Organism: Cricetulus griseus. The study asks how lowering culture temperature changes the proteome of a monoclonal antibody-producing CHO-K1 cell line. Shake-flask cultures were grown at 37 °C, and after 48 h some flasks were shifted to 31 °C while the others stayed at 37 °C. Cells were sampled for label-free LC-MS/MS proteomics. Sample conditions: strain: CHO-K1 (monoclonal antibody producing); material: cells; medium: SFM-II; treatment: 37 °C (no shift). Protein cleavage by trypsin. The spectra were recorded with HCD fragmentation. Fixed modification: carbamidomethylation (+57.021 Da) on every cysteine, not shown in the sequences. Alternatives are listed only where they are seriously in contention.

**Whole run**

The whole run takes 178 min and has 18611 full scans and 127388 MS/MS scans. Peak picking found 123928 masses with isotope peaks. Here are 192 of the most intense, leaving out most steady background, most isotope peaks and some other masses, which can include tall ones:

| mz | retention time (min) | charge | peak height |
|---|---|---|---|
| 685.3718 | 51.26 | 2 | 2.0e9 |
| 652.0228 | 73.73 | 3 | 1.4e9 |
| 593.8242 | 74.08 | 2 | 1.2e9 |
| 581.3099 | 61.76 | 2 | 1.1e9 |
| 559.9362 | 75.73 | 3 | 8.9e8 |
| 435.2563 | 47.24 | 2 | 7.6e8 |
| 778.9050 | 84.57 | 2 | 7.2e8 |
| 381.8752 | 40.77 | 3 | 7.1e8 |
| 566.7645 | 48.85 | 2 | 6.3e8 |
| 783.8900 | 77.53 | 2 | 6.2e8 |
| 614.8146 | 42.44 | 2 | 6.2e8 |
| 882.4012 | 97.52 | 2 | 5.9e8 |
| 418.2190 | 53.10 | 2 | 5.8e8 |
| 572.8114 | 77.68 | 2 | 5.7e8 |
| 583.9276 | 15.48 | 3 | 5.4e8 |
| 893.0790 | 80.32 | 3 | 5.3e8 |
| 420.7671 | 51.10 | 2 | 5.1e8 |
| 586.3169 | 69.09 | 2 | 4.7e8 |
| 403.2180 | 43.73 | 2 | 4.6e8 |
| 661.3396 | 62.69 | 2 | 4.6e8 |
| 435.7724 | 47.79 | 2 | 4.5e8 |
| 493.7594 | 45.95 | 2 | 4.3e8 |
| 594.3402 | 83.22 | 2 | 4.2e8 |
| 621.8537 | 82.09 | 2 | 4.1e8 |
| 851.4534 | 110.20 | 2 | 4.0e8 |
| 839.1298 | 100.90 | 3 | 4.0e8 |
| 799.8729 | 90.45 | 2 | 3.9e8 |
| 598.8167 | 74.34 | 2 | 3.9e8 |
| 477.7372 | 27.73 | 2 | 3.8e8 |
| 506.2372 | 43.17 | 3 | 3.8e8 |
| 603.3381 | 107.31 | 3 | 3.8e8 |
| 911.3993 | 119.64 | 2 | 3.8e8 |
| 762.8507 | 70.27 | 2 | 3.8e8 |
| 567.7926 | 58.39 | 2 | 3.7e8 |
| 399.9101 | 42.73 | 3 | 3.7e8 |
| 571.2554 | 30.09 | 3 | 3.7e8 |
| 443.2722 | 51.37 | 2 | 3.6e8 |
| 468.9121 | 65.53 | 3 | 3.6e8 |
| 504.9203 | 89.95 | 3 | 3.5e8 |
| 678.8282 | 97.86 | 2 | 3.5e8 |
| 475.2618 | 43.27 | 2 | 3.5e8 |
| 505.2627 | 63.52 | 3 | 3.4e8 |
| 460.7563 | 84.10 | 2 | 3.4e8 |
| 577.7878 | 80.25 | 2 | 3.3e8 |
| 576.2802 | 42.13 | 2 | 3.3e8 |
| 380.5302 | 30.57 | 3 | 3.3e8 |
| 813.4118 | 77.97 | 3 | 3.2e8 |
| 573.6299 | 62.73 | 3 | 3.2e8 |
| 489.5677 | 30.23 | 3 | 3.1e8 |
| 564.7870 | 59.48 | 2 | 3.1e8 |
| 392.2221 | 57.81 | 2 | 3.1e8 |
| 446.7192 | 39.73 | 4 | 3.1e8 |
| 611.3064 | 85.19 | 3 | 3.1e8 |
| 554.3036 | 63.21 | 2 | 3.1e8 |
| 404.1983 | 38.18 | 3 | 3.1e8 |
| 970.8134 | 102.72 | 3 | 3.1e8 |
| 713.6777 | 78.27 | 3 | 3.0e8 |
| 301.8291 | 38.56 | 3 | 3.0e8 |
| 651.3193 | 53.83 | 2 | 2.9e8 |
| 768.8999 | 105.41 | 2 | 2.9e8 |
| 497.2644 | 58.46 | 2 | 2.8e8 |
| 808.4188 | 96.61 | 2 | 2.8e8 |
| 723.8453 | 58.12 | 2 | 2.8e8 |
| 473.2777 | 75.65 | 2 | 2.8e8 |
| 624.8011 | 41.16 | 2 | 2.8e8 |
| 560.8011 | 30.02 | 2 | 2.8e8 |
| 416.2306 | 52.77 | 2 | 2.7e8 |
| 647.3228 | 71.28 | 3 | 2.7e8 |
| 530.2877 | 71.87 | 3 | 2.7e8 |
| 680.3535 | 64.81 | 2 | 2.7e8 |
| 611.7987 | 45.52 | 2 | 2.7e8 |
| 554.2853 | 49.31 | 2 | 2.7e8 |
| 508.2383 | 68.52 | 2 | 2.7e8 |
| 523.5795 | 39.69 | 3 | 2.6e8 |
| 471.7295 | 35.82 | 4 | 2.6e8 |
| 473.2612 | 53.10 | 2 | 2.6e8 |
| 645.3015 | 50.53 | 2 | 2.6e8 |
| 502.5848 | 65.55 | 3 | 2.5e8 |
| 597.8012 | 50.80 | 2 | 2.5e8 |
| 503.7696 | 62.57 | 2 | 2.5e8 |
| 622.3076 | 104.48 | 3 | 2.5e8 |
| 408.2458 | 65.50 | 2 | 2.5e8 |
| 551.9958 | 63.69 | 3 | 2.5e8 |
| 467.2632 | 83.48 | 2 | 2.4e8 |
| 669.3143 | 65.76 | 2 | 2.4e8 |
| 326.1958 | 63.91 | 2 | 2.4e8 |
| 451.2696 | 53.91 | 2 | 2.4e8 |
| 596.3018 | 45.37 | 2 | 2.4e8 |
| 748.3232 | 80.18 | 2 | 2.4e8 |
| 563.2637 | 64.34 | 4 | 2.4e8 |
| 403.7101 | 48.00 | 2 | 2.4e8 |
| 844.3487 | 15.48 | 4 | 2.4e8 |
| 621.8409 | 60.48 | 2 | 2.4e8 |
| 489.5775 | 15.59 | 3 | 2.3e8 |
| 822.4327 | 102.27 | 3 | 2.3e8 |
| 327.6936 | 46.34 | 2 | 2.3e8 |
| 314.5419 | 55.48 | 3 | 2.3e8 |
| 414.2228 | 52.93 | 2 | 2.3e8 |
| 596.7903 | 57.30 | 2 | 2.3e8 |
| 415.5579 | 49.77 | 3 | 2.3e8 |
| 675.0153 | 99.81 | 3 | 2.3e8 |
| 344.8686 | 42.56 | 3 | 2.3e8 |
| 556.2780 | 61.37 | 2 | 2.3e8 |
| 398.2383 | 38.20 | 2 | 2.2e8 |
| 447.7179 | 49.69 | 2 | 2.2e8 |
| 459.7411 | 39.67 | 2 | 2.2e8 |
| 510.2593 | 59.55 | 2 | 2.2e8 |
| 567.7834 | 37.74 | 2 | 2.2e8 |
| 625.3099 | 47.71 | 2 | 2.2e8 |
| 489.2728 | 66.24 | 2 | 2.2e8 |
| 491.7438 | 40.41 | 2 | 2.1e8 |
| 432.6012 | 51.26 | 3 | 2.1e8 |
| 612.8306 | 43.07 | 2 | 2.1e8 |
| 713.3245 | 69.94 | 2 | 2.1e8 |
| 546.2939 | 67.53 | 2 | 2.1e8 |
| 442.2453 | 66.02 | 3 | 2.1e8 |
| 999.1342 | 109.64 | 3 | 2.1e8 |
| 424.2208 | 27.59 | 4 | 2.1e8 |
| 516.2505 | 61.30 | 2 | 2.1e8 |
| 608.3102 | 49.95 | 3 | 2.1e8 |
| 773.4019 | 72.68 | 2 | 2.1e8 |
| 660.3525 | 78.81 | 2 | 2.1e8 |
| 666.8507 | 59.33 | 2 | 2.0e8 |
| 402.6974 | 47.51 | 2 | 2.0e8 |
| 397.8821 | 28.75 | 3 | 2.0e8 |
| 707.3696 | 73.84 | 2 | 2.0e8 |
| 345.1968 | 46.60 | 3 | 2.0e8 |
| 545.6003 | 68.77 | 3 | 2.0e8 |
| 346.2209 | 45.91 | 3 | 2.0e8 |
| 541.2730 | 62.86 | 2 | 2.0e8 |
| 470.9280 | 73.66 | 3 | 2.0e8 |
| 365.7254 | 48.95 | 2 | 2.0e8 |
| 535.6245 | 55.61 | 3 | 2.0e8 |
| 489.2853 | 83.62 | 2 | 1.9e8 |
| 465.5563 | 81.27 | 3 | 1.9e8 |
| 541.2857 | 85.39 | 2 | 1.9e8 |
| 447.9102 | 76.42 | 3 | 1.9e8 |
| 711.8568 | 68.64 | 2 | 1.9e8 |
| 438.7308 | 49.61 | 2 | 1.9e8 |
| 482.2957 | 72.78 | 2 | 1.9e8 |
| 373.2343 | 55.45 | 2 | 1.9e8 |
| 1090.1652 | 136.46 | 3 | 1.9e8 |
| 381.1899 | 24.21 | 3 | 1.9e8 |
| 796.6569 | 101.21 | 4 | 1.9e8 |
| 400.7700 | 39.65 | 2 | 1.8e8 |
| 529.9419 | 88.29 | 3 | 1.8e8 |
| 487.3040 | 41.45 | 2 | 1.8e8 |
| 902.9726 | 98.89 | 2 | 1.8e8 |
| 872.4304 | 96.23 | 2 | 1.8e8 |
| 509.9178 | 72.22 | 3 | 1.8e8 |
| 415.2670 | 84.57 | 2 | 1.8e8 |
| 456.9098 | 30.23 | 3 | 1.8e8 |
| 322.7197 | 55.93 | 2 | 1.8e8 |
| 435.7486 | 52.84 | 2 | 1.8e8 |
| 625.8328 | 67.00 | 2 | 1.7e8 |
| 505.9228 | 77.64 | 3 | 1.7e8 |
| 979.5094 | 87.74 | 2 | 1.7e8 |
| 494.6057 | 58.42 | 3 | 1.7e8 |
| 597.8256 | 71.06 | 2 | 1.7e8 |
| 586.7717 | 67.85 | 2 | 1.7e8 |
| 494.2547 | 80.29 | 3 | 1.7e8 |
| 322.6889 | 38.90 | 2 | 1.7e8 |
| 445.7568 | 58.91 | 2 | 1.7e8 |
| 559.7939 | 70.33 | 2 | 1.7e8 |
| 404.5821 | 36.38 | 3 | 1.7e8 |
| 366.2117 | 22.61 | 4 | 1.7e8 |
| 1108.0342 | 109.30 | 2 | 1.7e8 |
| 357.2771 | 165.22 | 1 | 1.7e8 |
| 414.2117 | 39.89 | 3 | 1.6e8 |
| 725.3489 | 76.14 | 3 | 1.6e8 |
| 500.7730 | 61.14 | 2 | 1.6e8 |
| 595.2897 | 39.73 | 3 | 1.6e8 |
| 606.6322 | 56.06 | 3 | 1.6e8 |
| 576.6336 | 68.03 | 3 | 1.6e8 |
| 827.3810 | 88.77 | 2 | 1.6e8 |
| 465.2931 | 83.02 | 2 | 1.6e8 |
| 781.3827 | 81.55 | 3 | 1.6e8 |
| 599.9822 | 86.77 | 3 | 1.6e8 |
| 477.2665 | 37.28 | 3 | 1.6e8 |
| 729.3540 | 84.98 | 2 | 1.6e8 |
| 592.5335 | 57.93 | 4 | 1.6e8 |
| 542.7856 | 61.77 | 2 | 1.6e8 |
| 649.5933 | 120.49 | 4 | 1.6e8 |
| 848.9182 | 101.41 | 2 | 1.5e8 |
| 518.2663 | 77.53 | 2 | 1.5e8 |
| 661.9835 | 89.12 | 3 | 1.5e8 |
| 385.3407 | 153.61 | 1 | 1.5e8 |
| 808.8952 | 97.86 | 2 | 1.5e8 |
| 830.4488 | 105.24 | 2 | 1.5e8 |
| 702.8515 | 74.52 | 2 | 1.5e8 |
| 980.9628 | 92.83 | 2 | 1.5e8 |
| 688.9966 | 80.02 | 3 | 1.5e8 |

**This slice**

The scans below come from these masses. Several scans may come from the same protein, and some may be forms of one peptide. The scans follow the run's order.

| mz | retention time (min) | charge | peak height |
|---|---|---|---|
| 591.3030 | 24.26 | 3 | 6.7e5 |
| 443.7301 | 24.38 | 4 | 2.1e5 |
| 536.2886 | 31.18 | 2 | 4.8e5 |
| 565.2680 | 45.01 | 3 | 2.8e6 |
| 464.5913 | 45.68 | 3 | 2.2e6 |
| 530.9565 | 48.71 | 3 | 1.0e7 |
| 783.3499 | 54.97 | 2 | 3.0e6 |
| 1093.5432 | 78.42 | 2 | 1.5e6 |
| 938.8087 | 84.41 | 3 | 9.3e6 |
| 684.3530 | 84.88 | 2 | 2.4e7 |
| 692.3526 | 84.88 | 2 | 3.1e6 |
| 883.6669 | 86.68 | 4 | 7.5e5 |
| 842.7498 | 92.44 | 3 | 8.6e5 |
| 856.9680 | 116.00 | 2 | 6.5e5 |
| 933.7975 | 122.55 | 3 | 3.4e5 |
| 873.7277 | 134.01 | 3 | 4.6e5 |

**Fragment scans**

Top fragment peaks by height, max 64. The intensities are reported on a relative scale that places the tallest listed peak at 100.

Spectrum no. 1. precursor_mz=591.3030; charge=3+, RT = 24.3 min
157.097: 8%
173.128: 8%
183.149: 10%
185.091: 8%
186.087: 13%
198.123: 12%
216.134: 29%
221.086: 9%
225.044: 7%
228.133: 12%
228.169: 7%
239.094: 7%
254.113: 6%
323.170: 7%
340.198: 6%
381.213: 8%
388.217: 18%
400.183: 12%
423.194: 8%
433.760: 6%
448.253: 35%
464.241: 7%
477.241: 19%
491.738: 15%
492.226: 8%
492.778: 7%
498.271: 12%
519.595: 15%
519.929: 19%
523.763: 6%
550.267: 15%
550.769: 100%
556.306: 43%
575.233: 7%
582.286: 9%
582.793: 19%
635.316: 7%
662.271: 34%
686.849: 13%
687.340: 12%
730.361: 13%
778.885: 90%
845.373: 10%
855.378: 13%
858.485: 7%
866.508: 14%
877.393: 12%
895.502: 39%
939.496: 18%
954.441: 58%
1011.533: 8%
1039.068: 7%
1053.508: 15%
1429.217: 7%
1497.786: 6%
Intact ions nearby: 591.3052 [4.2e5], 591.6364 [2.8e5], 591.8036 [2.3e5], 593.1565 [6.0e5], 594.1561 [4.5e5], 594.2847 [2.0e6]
Sequence: SKPSSQFDPNKPAPSGK
Match probability: 90%
Not ruled out: -
Identified fragments: 388.217 = y(4); 556.306 = y(6); 895.502 = y(9); 448.253 = y(9)++; 686.849 = y(13)++; 730.361 = y(14)++; 778.885 = y(15)++; 519.595 = y(15)+++; 216.134 = b(2); 157.097 = b(3)++; 877.393 = b(8); 198.123 = b(2)-H2O; 340.198 = int. PNK; 400.183 = int. PSSQ; 519.929 = y(15)+++ iso1

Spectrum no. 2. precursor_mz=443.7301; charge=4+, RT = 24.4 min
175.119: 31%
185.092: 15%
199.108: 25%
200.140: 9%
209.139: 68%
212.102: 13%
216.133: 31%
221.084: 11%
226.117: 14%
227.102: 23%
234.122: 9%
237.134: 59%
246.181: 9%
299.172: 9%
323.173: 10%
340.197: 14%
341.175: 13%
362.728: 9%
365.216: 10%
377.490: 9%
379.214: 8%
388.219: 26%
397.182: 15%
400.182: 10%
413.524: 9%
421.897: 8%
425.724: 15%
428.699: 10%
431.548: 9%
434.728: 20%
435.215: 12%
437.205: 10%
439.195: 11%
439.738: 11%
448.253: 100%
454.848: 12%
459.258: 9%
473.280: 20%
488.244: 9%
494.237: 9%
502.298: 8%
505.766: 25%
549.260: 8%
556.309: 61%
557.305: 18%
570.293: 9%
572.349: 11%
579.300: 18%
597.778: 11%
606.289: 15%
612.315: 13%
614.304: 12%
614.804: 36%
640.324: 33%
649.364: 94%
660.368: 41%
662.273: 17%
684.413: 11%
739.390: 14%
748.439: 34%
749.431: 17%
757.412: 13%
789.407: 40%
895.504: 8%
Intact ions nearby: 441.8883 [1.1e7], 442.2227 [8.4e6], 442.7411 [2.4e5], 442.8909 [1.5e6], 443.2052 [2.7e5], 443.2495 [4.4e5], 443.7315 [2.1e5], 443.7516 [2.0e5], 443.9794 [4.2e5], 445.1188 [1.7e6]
Same neutral mass as scan 1, in a different charge state and at about the same time. The peaks in common include scan 1's b(2), y(4), y(6), y(9) and y(9)++.
Sequence: SKPSSQFDPNKPAPSGK
Match probability: 99%
Not ruled out: -
Identified fragments: 388.219 = y(4); 459.258 = y(5); 556.309 = y(6); 684.413 = y(7); 895.504 = y(9); 448.253 = y(9)++; 299.172 = y(9)+++; 505.766 = y(10)++; 579.300 = y(11)++; 216.133 = b(2); 439.738 = y(9)-NH3++; 570.293 = y(11)-H2O++; 199.108 = b(2)-NH3; 340.197 = int. PNK; 400.182 = int. PSSQ

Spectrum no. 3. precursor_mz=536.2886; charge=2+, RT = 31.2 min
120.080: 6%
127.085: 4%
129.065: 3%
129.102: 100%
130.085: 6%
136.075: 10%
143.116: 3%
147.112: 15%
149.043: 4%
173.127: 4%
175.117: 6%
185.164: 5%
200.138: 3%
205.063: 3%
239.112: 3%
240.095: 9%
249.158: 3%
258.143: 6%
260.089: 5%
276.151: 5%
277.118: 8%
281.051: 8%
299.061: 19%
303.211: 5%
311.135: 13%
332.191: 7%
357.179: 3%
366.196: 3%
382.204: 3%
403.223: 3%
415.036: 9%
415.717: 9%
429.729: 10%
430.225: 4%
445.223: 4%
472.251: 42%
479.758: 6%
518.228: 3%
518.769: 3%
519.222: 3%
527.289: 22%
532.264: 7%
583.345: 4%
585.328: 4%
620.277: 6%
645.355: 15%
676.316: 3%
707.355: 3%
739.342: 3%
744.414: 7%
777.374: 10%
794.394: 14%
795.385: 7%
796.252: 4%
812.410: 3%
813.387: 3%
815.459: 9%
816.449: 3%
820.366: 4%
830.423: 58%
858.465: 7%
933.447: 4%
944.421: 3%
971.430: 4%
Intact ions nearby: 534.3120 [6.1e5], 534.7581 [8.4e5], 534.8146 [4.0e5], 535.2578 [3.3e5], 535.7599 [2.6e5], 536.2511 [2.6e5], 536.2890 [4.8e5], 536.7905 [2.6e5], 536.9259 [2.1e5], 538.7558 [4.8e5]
Sequence: QQAVLENAAK
Match probability: 90%
Not ruled out: -
Identified fragments: 147.112 = y(1); 403.223 = y(4); 532.264 = y(5); 645.355 = y(6); 744.414 = y(7); 815.459 = y(8); 472.251 = y(9)++; 129.102 = y(1)-H2O; 130.085 = y(1)-NH3; 200.138 = y(2)-H2O; 239.112 = b(2)-H2O; 240.095 = b(2)-NH3; 311.135 = b(3)-NH3; 527.289 = p-H2O++

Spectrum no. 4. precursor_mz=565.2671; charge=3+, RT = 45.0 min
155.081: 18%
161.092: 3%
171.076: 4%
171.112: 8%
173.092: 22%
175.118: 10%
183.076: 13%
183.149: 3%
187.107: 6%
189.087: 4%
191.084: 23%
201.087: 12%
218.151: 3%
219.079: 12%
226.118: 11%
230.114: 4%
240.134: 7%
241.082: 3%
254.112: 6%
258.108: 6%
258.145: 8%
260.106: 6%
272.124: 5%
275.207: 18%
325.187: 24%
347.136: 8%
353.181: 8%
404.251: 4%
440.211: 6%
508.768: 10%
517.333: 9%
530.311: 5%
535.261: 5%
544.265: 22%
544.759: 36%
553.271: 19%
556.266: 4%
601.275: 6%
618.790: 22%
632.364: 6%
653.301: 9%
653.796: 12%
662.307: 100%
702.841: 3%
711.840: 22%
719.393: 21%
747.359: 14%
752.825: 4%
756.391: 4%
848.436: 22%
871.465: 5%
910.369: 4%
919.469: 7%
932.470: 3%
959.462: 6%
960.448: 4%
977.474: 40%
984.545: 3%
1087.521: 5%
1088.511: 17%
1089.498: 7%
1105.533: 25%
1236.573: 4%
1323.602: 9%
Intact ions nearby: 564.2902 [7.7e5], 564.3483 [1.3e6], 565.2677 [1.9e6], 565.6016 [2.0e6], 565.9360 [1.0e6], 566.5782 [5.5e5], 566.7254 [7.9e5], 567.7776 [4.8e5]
Sequence: EAAVSMQEESDLEKK
Match probability: 99%
Not ruled out: -
Identified fragments: 275.207 = y(2); 404.251 = y(3); 517.333 = y(4); 632.364 = y(5); 719.393 = y(6); 848.436 = y(7); 977.474 = y(8); 1105.533 = y(9); 553.271 = y(9)++; 1236.573 = y(10); 618.790 = y(10)++; 1323.602 = y(11); 662.307 = y(11)++; 711.840 = y(12)++; 747.359 = y(13)++; 201.087 = b(2); 272.124 = b(3); 959.462 = y(8)-H2O; 960.448 = y(8)-NH3; 1087.521 = y(9)-H2O; 1088.511 = y(9)-NH3; 544.265 = y(9)-H2O++; 544.759 = y(9)-NH3++; 653.301 = y(11)-H2O++; 653.796 = y(11)-NH3++; 702.841 = y(12)-H2O++; 183.076 = b(2)-H2O; 254.112 = b(3)-H2O; 353.181 = b(4)-H2O; 440.211 = b(5)-H2O; 173.092 = a(2); 171.112 = int. AV; 187.107 = int. VS; 191.084 = int. SM-CO; 219.079 = int. SM; 230.114 = int. QE-CO; 240.134 = int. EK-H2O; 258.108 = int. QE; 258.145 = int. EK; 260.106 = int. MQ; 347.136 = int. SMQ

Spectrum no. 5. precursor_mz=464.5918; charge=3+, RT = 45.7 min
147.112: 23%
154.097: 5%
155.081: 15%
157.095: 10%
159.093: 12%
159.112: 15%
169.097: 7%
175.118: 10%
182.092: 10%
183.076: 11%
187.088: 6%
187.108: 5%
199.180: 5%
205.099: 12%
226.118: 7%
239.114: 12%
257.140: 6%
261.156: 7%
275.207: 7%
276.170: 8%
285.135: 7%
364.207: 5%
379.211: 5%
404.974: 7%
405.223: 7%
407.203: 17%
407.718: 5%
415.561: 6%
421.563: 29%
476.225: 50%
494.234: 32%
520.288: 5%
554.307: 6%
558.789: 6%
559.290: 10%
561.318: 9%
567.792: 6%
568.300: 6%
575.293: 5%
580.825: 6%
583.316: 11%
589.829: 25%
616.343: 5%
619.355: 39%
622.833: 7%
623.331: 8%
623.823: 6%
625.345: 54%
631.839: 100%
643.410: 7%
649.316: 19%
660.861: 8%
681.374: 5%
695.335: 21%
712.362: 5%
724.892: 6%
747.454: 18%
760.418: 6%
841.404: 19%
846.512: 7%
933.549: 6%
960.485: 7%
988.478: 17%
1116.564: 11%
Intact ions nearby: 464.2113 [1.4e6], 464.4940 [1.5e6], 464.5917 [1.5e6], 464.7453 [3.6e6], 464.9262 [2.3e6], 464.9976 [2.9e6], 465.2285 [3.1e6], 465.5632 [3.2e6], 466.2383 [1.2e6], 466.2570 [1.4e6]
Sequence: AAAGSTSVKPIFSR
Match probability: 99%
Not ruled out: -
Identified fragments: 175.118 = y(1); 619.355 = y(5); 747.454 = y(6); 846.512 = y(7); 933.549 = y(8); 561.318 = y(10)++; 589.829 = y(11)++; 625.345 = y(12)++; 660.861 = y(13)++; 580.825 = y(11)-H2O++; 616.343 = y(12)-H2O++

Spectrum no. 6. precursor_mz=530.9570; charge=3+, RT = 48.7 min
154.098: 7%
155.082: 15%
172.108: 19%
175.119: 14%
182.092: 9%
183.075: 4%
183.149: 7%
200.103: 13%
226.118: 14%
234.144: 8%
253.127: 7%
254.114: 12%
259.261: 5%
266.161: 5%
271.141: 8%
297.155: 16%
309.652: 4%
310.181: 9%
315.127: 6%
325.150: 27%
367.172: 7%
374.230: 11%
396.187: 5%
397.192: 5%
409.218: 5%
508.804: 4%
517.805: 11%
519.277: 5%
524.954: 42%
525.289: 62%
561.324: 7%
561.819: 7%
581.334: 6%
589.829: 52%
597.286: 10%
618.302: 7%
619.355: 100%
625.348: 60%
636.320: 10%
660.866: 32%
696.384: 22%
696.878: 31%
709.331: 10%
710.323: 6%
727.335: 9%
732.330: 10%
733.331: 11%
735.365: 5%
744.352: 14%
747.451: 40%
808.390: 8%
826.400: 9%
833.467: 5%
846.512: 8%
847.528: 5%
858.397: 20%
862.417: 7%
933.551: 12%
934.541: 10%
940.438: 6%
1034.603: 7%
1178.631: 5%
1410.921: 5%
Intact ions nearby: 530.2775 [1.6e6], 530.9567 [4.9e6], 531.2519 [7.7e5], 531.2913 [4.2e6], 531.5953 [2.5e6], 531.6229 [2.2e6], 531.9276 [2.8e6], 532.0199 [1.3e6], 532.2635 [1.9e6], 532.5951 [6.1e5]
Relative to scan 5, this peptide measures about 199.10 Da heavier. Recurring here: that scan's y(5), y(6), y(7), y(8), y(10)++, y(11)++, y(12)++ and y(13)++.
Sequence: QAAAAGSTSVKPIFSR
Match probability: 99%
Not ruled out: -
Identified fragments: 175.119 = y(1); 409.218 = y(3); 619.355 = y(5); 310.181 = y(5)++; 747.451 = y(6); 374.230 = y(6)++; 846.512 = y(7); 933.551 = y(8); 1034.603 = y(9); 517.805 = y(9)++; 561.324 = y(10)++; 589.829 = y(11)++; 625.348 = y(12)++; 660.866 = y(13)++; 696.384 = y(14)++; 200.103 = b(2); 271.141 = b(3); 182.092 = b(2)-H2O; 183.075 = b(2)-NH3; 253.127 = b(3)-H2O; 254.114 = b(3)-NH3; 325.150 = b(4)-NH3; 396.187 = b(5)-NH3; 727.335 = b(9)-H2O; 826.400 = b(10)-H2O; 172.108 = a(2); 524.954 = p-H2O+++; 525.289 = p-H2O+++ iso1

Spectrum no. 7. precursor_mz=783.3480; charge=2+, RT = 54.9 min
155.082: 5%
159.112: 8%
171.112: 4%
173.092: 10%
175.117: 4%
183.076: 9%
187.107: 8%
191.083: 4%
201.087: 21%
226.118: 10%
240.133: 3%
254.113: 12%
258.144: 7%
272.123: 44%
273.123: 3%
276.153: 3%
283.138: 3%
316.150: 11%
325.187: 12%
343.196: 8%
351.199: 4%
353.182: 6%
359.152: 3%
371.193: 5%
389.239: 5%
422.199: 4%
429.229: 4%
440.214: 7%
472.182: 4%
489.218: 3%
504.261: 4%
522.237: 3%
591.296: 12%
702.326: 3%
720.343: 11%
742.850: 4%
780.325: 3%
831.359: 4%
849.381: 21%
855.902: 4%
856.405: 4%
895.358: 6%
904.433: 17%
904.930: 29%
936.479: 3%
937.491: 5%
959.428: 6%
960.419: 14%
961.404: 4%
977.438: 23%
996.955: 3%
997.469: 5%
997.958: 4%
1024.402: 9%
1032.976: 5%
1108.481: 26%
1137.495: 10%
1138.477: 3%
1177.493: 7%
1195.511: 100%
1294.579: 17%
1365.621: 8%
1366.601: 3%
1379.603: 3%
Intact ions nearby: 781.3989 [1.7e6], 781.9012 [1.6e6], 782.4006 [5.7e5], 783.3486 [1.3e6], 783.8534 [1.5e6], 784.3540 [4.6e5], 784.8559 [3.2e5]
Against scan 4, this peptide measures about 128.10 Da lighter. The peaks in common include scan 4's b(2) and b(3). Moved by the same mass: scan 4's y(3) to 276.153 (y(2) here), y(4) to 389.239 (y(3) here), y(5) to 504.261 (y(4) here), y(6) to 591.296 (y(5) here), y(7) to 720.343 (y(6) here).
Sequence: EAAVSMQEESDLEK
Match probability: 99%
Not ruled out: -
Identified fragments: 276.153 = y(2); 389.239 = y(3); 504.261 = y(4); 591.296 = y(5); 720.343 = y(6); 849.381 = y(7); 977.438 = y(8); 489.218 = y(8)++; 1108.481 = y(9); 1195.511 = y(10); 1294.579 = y(11); 1365.621 = y(12); 201.087 = b(2); 272.123 = b(3); 371.193 = b(4); 258.144 = y(2)-H2O; 702.326 = y(6)-H2O; 959.428 = y(8)-H2O; 960.419 = y(8)-NH3; 1177.493 = y(10)-H2O; 183.076 = b(2)-H2O; 254.113 = b(3)-H2O; 353.182 = b(4)-H2O; 440.214 = b(5)-H2O; 173.092 = a(2); 343.196 = a(4); 159.112 = int. VS-CO; 171.112 = int. AV; 187.107 = int. VS; 316.150 = int. SDL

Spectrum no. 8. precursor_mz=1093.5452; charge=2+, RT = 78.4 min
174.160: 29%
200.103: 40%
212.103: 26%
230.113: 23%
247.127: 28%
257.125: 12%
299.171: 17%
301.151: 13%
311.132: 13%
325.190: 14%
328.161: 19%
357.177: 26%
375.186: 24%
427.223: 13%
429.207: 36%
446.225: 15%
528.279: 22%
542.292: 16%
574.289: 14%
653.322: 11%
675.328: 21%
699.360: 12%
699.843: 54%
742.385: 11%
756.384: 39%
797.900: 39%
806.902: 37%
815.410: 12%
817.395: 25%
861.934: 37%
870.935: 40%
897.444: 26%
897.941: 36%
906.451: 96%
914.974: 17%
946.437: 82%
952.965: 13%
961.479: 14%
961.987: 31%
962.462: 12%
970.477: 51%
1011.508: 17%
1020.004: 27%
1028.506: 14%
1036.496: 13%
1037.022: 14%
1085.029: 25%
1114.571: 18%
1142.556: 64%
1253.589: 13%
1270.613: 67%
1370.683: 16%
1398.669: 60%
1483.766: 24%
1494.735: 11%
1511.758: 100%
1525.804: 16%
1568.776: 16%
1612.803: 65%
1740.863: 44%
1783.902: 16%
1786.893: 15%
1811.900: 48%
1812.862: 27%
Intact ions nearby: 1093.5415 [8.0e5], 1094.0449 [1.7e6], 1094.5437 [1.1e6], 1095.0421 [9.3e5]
Sequence: NPSTNFREPVQQLTQAQVE
Match probability: 99%
Not ruled out: -
Identified fragments: 247.127 = y(2); 375.186 = y(3); 446.225 = y(4); 574.289 = y(5); 675.328 = y(6); 1525.804 = y(13); 1786.893 = y(15); 212.103 = b(2); 817.395 = b(7); 946.437 = b(8); 1142.556 = b(10); 1270.613 = b(11); 1398.669 = b(12); 699.843 = b(12)++; 1511.758 = b(13); 756.384 = b(13)++; 1612.803 = b(14); 806.902 = b(14)++; 1740.863 = b(15); 870.935 = b(15)++; 1811.900 = b(16); 906.451 = b(16)++; 970.477 = b(17)++; 1020.004 = b(18)++; 357.177 = y(3)-H2O; 1253.589 = b(11)-NH3; 1494.735 = b(13)-NH3; 797.900 = b(14)-H2O++; 861.934 = b(15)-H2O++; 897.444 = b(16)-H2O++; 897.941 = b(16)-NH3++; 961.479 = b(17)-H2O++; 1011.508 = b(18)-NH3++; 1370.683 = a(12); 1483.766 = a(13); 1783.902 = a(16); 1085.029 = p-NH3++; 200.103 = int. QA; 230.113 = int. TQ; 257.125 = int. QQ; 299.171 = int. AQV; 301.151 = int. TQA; 328.161 = int. QAQ; 429.207 = int. TQAQ; 961.987 = b(17)-H2O++ iso1

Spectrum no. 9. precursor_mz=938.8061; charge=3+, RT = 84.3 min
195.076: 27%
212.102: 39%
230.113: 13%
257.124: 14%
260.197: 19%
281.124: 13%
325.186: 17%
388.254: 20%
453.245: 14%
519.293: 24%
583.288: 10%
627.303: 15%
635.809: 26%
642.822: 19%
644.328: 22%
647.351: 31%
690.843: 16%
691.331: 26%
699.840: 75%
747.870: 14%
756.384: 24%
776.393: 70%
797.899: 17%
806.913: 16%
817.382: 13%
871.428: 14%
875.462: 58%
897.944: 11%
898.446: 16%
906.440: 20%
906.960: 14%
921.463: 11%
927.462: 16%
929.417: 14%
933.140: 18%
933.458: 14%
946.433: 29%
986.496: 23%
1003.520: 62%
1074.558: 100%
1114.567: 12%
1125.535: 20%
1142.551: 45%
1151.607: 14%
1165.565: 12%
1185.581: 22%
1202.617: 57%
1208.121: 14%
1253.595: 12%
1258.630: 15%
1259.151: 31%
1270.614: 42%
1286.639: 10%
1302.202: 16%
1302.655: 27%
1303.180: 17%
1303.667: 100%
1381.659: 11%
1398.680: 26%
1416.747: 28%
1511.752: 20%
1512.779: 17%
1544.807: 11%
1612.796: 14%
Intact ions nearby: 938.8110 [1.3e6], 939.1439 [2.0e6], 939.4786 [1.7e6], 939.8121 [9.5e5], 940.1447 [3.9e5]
Relative to scan 8, this peptide measures about 628.32 Da heavier. The peaks in common include that scan's b(10), b(11), b(12), b(12)++, b(13), b(13)++, b(14) and b(14)++. Shifted by that mass: that scan's y(2) to 875.462 (y(7) here), y(3) to 1003.520 (y(8) here), y(4) to 1074.558 (y(9) here), y(5) to 1202.617 (y(10) here), y(6) to 1303.667 (y(11) here).
Sequence: NPSTNFREPVQQLTQAQVEQMQLK
Match probability: 99%
Not ruled out: -
Identified fragments: 260.197 = y(2); 388.254 = y(3); 519.293 = y(4); 647.351 = y(5); 776.393 = y(6); 875.462 = y(7); 1003.520 = y(8); 1074.558 = y(9); 1202.617 = y(10); 1303.667 = y(11); 1416.747 = y(12); 1544.807 = y(13); 1208.121 = y(20)++; 212.102 = b(2); 946.433 = b(8); 1142.551 = b(10); 1270.614 = b(11); 635.809 = b(11)++; 1398.680 = b(12); 699.840 = b(12)++; 1511.752 = b(13); 756.384 = b(13)++; 1612.796 = b(14); 806.913 = b(14)++; 986.496 = y(8)-NH3; 1185.581 = y(10)-NH3; 1286.639 = y(11)-NH3; 195.076 = b(2)-NH3; 281.124 = b(3)-H2O; 929.417 = b(8)-NH3; 1125.535 = b(10)-NH3; 1253.595 = b(11)-NH3; 627.303 = b(11)-NH3++; 691.331 = b(12)-NH3++; 747.870 = b(13)-NH3++; 797.899 = b(14)-H2O++; 897.944 = b(16)-NH3++; 1114.567 = a(10); 933.140 = p-NH3+++; 230.113 = int. TQ; 257.124 = int. QQ; 325.186 = int. PVQ; 453.245 = int. PVQQ; 898.446 = b(16)-NH3++ iso1

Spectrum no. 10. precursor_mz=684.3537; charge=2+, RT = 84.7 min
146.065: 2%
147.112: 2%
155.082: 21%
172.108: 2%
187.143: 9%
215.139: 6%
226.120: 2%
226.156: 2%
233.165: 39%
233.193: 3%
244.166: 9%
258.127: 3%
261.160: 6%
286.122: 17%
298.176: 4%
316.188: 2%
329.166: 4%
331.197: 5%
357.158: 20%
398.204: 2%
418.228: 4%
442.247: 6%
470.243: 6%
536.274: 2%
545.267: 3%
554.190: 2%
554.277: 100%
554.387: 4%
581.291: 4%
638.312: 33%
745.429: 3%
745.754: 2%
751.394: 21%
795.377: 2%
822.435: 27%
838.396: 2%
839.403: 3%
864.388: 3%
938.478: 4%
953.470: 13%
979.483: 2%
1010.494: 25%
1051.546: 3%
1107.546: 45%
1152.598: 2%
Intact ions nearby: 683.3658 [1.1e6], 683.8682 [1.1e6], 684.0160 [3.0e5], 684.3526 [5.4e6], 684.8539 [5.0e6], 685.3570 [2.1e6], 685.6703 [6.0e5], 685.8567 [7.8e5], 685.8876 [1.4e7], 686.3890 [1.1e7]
Sequence: FLPGMAIGYSSPK
Match probability: 99%
Not ruled out: -
Identified fragments: 147.112 = y(1); 244.166 = y(2); 331.197 = y(3); 418.228 = y(4); 581.291 = y(5); 638.312 = y(6); 751.394 = y(7); 822.435 = y(8); 953.470 = y(9); 1010.494 = y(10); 1107.546 = y(11); 554.277 = y(11)++; 261.160 = b(2); 226.156 = y(2)-H2O; 545.267 = y(11)-H2O++; 233.165 = a(2); 155.082 = int. PG; 286.122 = int. PGM; 357.158 = int. PGMA; 470.243 = int. PGMAI

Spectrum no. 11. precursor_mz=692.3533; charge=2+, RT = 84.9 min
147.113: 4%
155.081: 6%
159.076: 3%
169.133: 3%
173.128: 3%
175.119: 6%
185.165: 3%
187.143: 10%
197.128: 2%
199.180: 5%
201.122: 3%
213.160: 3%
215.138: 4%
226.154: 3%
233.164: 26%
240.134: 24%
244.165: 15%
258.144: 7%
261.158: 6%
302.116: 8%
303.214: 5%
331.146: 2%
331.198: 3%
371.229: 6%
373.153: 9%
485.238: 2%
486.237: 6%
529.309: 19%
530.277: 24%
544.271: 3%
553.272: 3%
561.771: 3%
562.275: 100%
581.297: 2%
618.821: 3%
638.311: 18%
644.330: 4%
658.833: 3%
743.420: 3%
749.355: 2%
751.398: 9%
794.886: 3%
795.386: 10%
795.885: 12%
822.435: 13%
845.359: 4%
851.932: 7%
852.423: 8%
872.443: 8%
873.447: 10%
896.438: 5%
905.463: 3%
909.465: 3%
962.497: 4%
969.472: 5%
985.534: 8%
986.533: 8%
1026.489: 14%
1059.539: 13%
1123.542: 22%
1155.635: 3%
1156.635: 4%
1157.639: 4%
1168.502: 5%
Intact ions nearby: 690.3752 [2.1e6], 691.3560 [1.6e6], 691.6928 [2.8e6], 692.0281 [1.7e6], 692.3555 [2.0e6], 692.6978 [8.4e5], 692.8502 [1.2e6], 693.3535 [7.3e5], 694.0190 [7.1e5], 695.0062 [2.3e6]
Against scan 10, the neutral mass is about 16.00 Da heavier. The peaks in common include that scan's b(2), y(1), y(2), y(3), y(5), y(6), y(7) and y(8). Moved by the same mass: that scan's y(9) to 969.472, y(10) to 1026.489, y(11) to 1123.542.
Sequence: FLPGM[Oxidation]AIGYSSPK
Match probability: 99%
Not ruled out: -
Identified fragments: 147.113 = y(1); 244.165 = y(2); 331.198 = y(3); 581.297 = y(5); 638.311 = y(6); 751.398 = y(7); 822.435 = y(8); 969.472 = y(9); 485.238 = y(9)++; 1026.489 = y(10); 1123.542 = y(11); 618.821 = y(12)++; 261.158 = b(2); 562.275 = b(5); 226.154 = y(2)-H2O; 962.497 = y(10)-CH4SO; 1059.539 = y(11)-CH4SO; 553.272 = y(11)-H2O++; 233.164 = a(2); 155.081 = int. PG; 302.116 = int. PGM[Oxidation]; 373.153 = int. PGM[Oxidation]A; 486.237 = int. PGM[Oxidation]AI

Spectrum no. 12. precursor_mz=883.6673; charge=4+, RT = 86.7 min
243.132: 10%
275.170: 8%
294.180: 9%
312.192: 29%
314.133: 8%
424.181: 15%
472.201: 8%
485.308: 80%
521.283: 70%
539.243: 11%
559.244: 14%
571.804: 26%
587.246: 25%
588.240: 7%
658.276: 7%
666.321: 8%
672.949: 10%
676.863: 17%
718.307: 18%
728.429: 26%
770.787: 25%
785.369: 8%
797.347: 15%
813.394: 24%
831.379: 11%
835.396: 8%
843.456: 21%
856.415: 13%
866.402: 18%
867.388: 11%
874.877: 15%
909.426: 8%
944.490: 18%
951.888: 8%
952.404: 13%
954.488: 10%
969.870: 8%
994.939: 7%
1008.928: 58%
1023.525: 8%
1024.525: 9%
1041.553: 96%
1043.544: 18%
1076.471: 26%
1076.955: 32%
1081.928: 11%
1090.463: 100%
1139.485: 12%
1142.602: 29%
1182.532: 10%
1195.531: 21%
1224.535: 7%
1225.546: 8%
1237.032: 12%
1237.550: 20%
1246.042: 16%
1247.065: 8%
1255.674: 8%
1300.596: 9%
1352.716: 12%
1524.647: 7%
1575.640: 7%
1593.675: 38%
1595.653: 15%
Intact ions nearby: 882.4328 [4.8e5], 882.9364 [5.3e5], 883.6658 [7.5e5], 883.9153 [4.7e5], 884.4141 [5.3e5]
Sequence: LENDLFGPHDCSHAPPDNYPITPTDGSVPLQK
Match probability: 90%
Not ruled out: -
Identified fragments: 275.170 = y(2); 485.308 = y(4); 728.429 = y(7); 843.456 = y(8); 944.490 = y(9); 1041.553 = y(10); 521.283 = y(10)++; 1142.602 = y(11); 571.804 = y(11)++; 1255.674 = y(12); 1352.716 = y(13); 676.863 = y(13)++; 243.132 = b(2); 472.201 = b(4); 1593.675 = b(14); 797.347 = b(14)++; 1008.928 = b(18)++; 672.949 = b(18)+++; 1090.463 = b(19)++; 1195.531 = b(21)++; 1246.042 = b(22)++; 1024.525 = y(10)-NH3; 1575.640 = b(14)-H2O; 1081.928 = b(19)-NH3++; 1237.032 = b(22)-H2O++; 1237.550 = b(22)-NH3++; 294.180 = int. PIT-H2O; 312.192 = int. PIT; 314.133 = int. PTD; 424.181 = int. PPDN; 587.246 = int. PPDNY

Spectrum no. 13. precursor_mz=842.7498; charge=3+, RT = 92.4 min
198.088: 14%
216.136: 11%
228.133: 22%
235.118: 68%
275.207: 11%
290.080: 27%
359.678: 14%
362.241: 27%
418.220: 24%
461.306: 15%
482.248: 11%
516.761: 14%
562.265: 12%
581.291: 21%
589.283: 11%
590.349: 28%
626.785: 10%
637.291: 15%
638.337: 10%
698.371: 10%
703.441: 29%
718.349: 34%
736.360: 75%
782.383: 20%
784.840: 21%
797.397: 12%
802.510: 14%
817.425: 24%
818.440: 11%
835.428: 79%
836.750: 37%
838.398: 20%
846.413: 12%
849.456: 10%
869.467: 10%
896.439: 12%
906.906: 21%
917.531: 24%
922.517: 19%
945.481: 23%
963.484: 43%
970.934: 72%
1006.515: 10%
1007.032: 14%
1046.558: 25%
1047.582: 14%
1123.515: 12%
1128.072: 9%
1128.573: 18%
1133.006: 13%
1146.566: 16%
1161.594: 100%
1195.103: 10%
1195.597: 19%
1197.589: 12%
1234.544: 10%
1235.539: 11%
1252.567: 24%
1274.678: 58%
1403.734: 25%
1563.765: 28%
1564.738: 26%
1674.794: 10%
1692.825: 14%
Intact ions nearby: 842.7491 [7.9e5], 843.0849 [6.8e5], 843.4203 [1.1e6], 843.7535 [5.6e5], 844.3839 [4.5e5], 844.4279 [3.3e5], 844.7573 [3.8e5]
Sequence: HPSVESVVQCEIDEDVIEVSKK
Match probability: 99%
Not ruled out: -
Identified fragments: 275.207 = y(2); 362.241 = y(3); 461.306 = y(4); 590.349 = y(5); 703.441 = y(6); 802.510 = y(7); 917.531 = y(8); 1046.558 = y(9); 1161.594 = y(10); 1274.678 = y(11); 1403.734 = y(12); 1563.765 = y(13); 782.383 = y(13)++; 846.413 = y(14)++; 945.481 = y(16)++; 1146.566 = y(20)++; 1195.103 = y(21)++; 235.118 = b(2); 637.291 = b(6); 736.360 = b(7); 835.428 = b(8); 418.220 = b(8)++; 963.484 = b(9); 482.248 = b(9)++; 1123.515 = b(10); 562.265 = b(10)++; 1252.567 = b(11); 626.785 = b(11)++; 1674.794 = y(14)-NH3; 718.349 = b(7)-H2O; 359.678 = b(7)-H2O++; 817.425 = b(8)-H2O; 1234.544 = b(11)-H2O; 1235.539 = b(11)-NH3; 836.750 = p-H2O+++; 216.136 = int. SK; 228.133 = int. VQ; 290.080 = int. CE; 1195.597 = y(21)++ iso1

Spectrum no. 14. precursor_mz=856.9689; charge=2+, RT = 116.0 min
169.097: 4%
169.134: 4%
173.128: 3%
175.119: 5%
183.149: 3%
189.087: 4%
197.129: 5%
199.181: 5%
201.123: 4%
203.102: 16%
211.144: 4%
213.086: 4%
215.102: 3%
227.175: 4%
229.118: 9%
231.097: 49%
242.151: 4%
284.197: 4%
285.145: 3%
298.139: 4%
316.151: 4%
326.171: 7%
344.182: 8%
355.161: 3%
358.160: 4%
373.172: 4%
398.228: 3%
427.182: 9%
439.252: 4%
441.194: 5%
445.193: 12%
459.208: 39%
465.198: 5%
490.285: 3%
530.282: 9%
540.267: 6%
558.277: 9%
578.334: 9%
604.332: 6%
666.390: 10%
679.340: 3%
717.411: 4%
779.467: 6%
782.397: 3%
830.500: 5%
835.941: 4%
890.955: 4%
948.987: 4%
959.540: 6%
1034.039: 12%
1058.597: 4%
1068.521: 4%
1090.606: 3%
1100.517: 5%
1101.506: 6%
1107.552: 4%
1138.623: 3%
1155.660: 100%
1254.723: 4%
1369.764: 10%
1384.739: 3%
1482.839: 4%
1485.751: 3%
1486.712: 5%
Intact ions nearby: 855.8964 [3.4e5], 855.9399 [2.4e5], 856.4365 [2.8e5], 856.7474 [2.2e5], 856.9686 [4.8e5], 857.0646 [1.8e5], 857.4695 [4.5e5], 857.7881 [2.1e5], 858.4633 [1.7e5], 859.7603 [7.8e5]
Sequence: TEIDVPVEILNITEK
Match probability: 99%
Not ruled out: -
Identified fragments: 490.285 = y(4); 604.332 = y(5); 717.411 = y(6); 830.500 = y(7); 959.540 = y(8); 1058.597 = y(9); 1155.660 = y(10); 578.334 = y(10)++; 1254.723 = y(11); 1369.764 = y(12); 1482.839 = y(13); 231.097 = b(2); 344.182 = b(3); 459.208 = b(4); 558.277 = b(5); 1138.623 = y(10)-NH3; 213.086 = b(2)-H2O; 326.171 = b(3)-H2O; 441.194 = b(4)-H2O; 540.267 = b(5)-H2O; 203.102 = a(2); 530.282 = a(5); 169.134 = int. VP-CO; 197.129 = int. VP; 199.181 = int. IL-CO; 201.123 = int. ID-CO; 215.102 = int. DV; 227.175 = int. IL; 229.118 = int. ID; 358.160 = int. EID; 439.252 = int. PVEI

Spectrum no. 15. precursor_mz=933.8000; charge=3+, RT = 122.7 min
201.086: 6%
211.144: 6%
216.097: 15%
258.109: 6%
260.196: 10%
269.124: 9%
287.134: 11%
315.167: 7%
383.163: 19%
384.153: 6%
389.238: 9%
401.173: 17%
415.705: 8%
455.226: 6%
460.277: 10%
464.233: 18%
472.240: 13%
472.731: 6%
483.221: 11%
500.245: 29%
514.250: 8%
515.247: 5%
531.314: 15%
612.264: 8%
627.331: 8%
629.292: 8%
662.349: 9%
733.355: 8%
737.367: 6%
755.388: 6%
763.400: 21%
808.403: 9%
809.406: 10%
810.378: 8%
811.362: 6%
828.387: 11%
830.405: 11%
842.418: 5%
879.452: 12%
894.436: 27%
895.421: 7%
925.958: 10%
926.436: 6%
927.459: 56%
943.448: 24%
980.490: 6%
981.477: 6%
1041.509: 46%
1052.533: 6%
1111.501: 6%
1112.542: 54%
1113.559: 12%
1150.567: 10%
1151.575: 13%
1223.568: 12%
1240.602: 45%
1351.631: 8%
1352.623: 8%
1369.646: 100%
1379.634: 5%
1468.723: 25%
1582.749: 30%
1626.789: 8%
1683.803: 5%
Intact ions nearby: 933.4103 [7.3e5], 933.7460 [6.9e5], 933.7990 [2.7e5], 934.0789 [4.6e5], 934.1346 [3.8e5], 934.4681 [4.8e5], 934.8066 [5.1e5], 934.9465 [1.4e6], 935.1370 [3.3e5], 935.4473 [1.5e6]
Sequence: EAEALLQSM[Oxidation]GLTTDSPIVPPPMSPSSK
Match probability: 90%
Not ruled out: -
Identified fragments: 733.355 = y(7); 830.405 = y(8); 415.705 = y(8)++; 927.459 = y(9); 464.233 = y(9)++; 662.349 = y(13)++; 201.086 = b(2); 401.173 = b(4); 514.250 = b(5); 627.331 = b(6); 755.388 = b(7); 842.418 = b(8); 455.226 = y(9)-H2O++

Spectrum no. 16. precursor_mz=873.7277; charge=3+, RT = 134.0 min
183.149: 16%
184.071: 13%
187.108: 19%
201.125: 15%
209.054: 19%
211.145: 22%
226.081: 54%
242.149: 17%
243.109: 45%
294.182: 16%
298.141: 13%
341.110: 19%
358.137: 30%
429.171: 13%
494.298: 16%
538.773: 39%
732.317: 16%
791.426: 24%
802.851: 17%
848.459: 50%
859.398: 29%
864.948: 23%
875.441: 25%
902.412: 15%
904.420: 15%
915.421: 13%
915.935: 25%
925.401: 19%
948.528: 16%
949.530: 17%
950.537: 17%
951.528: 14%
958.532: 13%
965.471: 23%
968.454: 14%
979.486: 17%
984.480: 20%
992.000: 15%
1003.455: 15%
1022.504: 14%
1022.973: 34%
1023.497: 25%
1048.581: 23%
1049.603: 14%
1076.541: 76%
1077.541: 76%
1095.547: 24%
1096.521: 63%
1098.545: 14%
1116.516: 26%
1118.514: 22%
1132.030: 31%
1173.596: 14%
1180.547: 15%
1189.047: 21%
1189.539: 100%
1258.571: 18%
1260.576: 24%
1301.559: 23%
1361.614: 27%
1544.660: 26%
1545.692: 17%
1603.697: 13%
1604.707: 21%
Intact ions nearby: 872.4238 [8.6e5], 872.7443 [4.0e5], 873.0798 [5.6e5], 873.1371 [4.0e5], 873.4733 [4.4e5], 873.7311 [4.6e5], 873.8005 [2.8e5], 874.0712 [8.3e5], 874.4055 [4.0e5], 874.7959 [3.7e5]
Sequence: NQDAFDVIITDSSDPMGPAESLFK + a sodium ion in place of a proton (+21.982 Da) (site open)
Match probability: 40%
Not ruled out: -
Identified fragments: 294.182 = y(2); 494.298 = y(4); 791.426 = y(7); 848.459 = y(8); 979.486 = y(9); 1076.541 = y(10); 538.773 = y(10)++; 1603.697 = y(15); 915.421 = y(17)++; 1189.047 = y(22)++; 243.109 = b(2); 358.137 = b(3); 429.171 = b(4); 1260.576 = y(12)-H2O; 1180.547 = y(22)-NH3++; 226.081 = b(2)-NH3; 341.110 = b(3)-NH3; 298.141 = int. PAE; 1077.541 = y(10) iso1; 1604.707 = y(15) iso1

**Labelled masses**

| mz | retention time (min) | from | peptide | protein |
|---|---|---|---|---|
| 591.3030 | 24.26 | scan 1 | SKPSSQFDPNKPAPSGK | Exosome complex component 10 (A0A061IDI5) |
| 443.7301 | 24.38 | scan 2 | SKPSSQFDPNKPAPSGK | Exosome complex component 10 (A0A061IDI5) |
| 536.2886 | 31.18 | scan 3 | QQAVLENAAK | Exosome complex component 10 (A0A061IDI5) |
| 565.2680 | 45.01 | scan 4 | EAAVSMQEESDLEKK | Dync1i2 |
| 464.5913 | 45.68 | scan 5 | AAAGSTSVKPIFSR | Ndufa6 |
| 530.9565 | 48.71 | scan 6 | QAAAAGSTSVKPIFSR | Ndufa6 |
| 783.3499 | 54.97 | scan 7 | EAAVSMQEESDLEK | Dync1i2 |
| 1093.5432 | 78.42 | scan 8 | NPSTNFREPVQQLTQAQVE | Exosome complex component 10 (A0A061IDI5) |
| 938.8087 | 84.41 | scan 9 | NPSTNFREPVQQLTQAQVEQMQLK | Exosome complex component 10 (A0A061IDI5) |
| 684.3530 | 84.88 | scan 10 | FLPGMAIGYSSPK | Exosome complex component 10 (A0A061IDI5) |
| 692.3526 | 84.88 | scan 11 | FLPGM[Oxidation]AIGYSSPK | Exosome complex component 10 (A0A061IDI5) |
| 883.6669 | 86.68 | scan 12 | LENDLFGPHDCSHAPPDNYPITPTDGSVPLQK | Exosome complex component 10 (A0A061IDI5) |
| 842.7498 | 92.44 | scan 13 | HPSVESVVQCEIDEDVIEVSKK | Exosome complex component 10 (A0A061IDI5) |
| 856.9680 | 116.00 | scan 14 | TEIDVPVEILNITEK | Sbno1 |
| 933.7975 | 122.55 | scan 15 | EAEALLQSM[Oxidation]GLTTDSPIVPPPMSPSSK | Dync1i2 |
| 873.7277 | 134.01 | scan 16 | NQDAFDVIITDSSDPMGPAESLFK + a sodium ion in place of a proton (+21.982 Da) (site open) (only a guess) | Exosome complex component 10 (A0A061IDI5), if the peptide is right |

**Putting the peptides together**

- Scans 1, 2, 3, 8, 9, 10, 11, 12 and 13: 7 peptides of Exosome complex component 10 (H671_2g6267, A0A061IDI5). These scans cover residues 602-633, 769-778, 834-850, 944-978 and 1084-1107 of its 1165 residues. Scan 16 may belong here too.
- Scans 4, 7 and 15: 3 peptides of Cytoplasmic dynein 1 intermediate chain 2 (Dync1i2, A0A9J7G3H3). These scans cover residues 42-56 and 59-85 of its 612 residues.
- Scans 5 and 6: 2 peptides of NADH dehydrogenase [ubiquinone] 1 alpha subcomplex subunit 6 (Ndufa6, G3I0F4). These scans cover residues 8-23 of its 128 residues.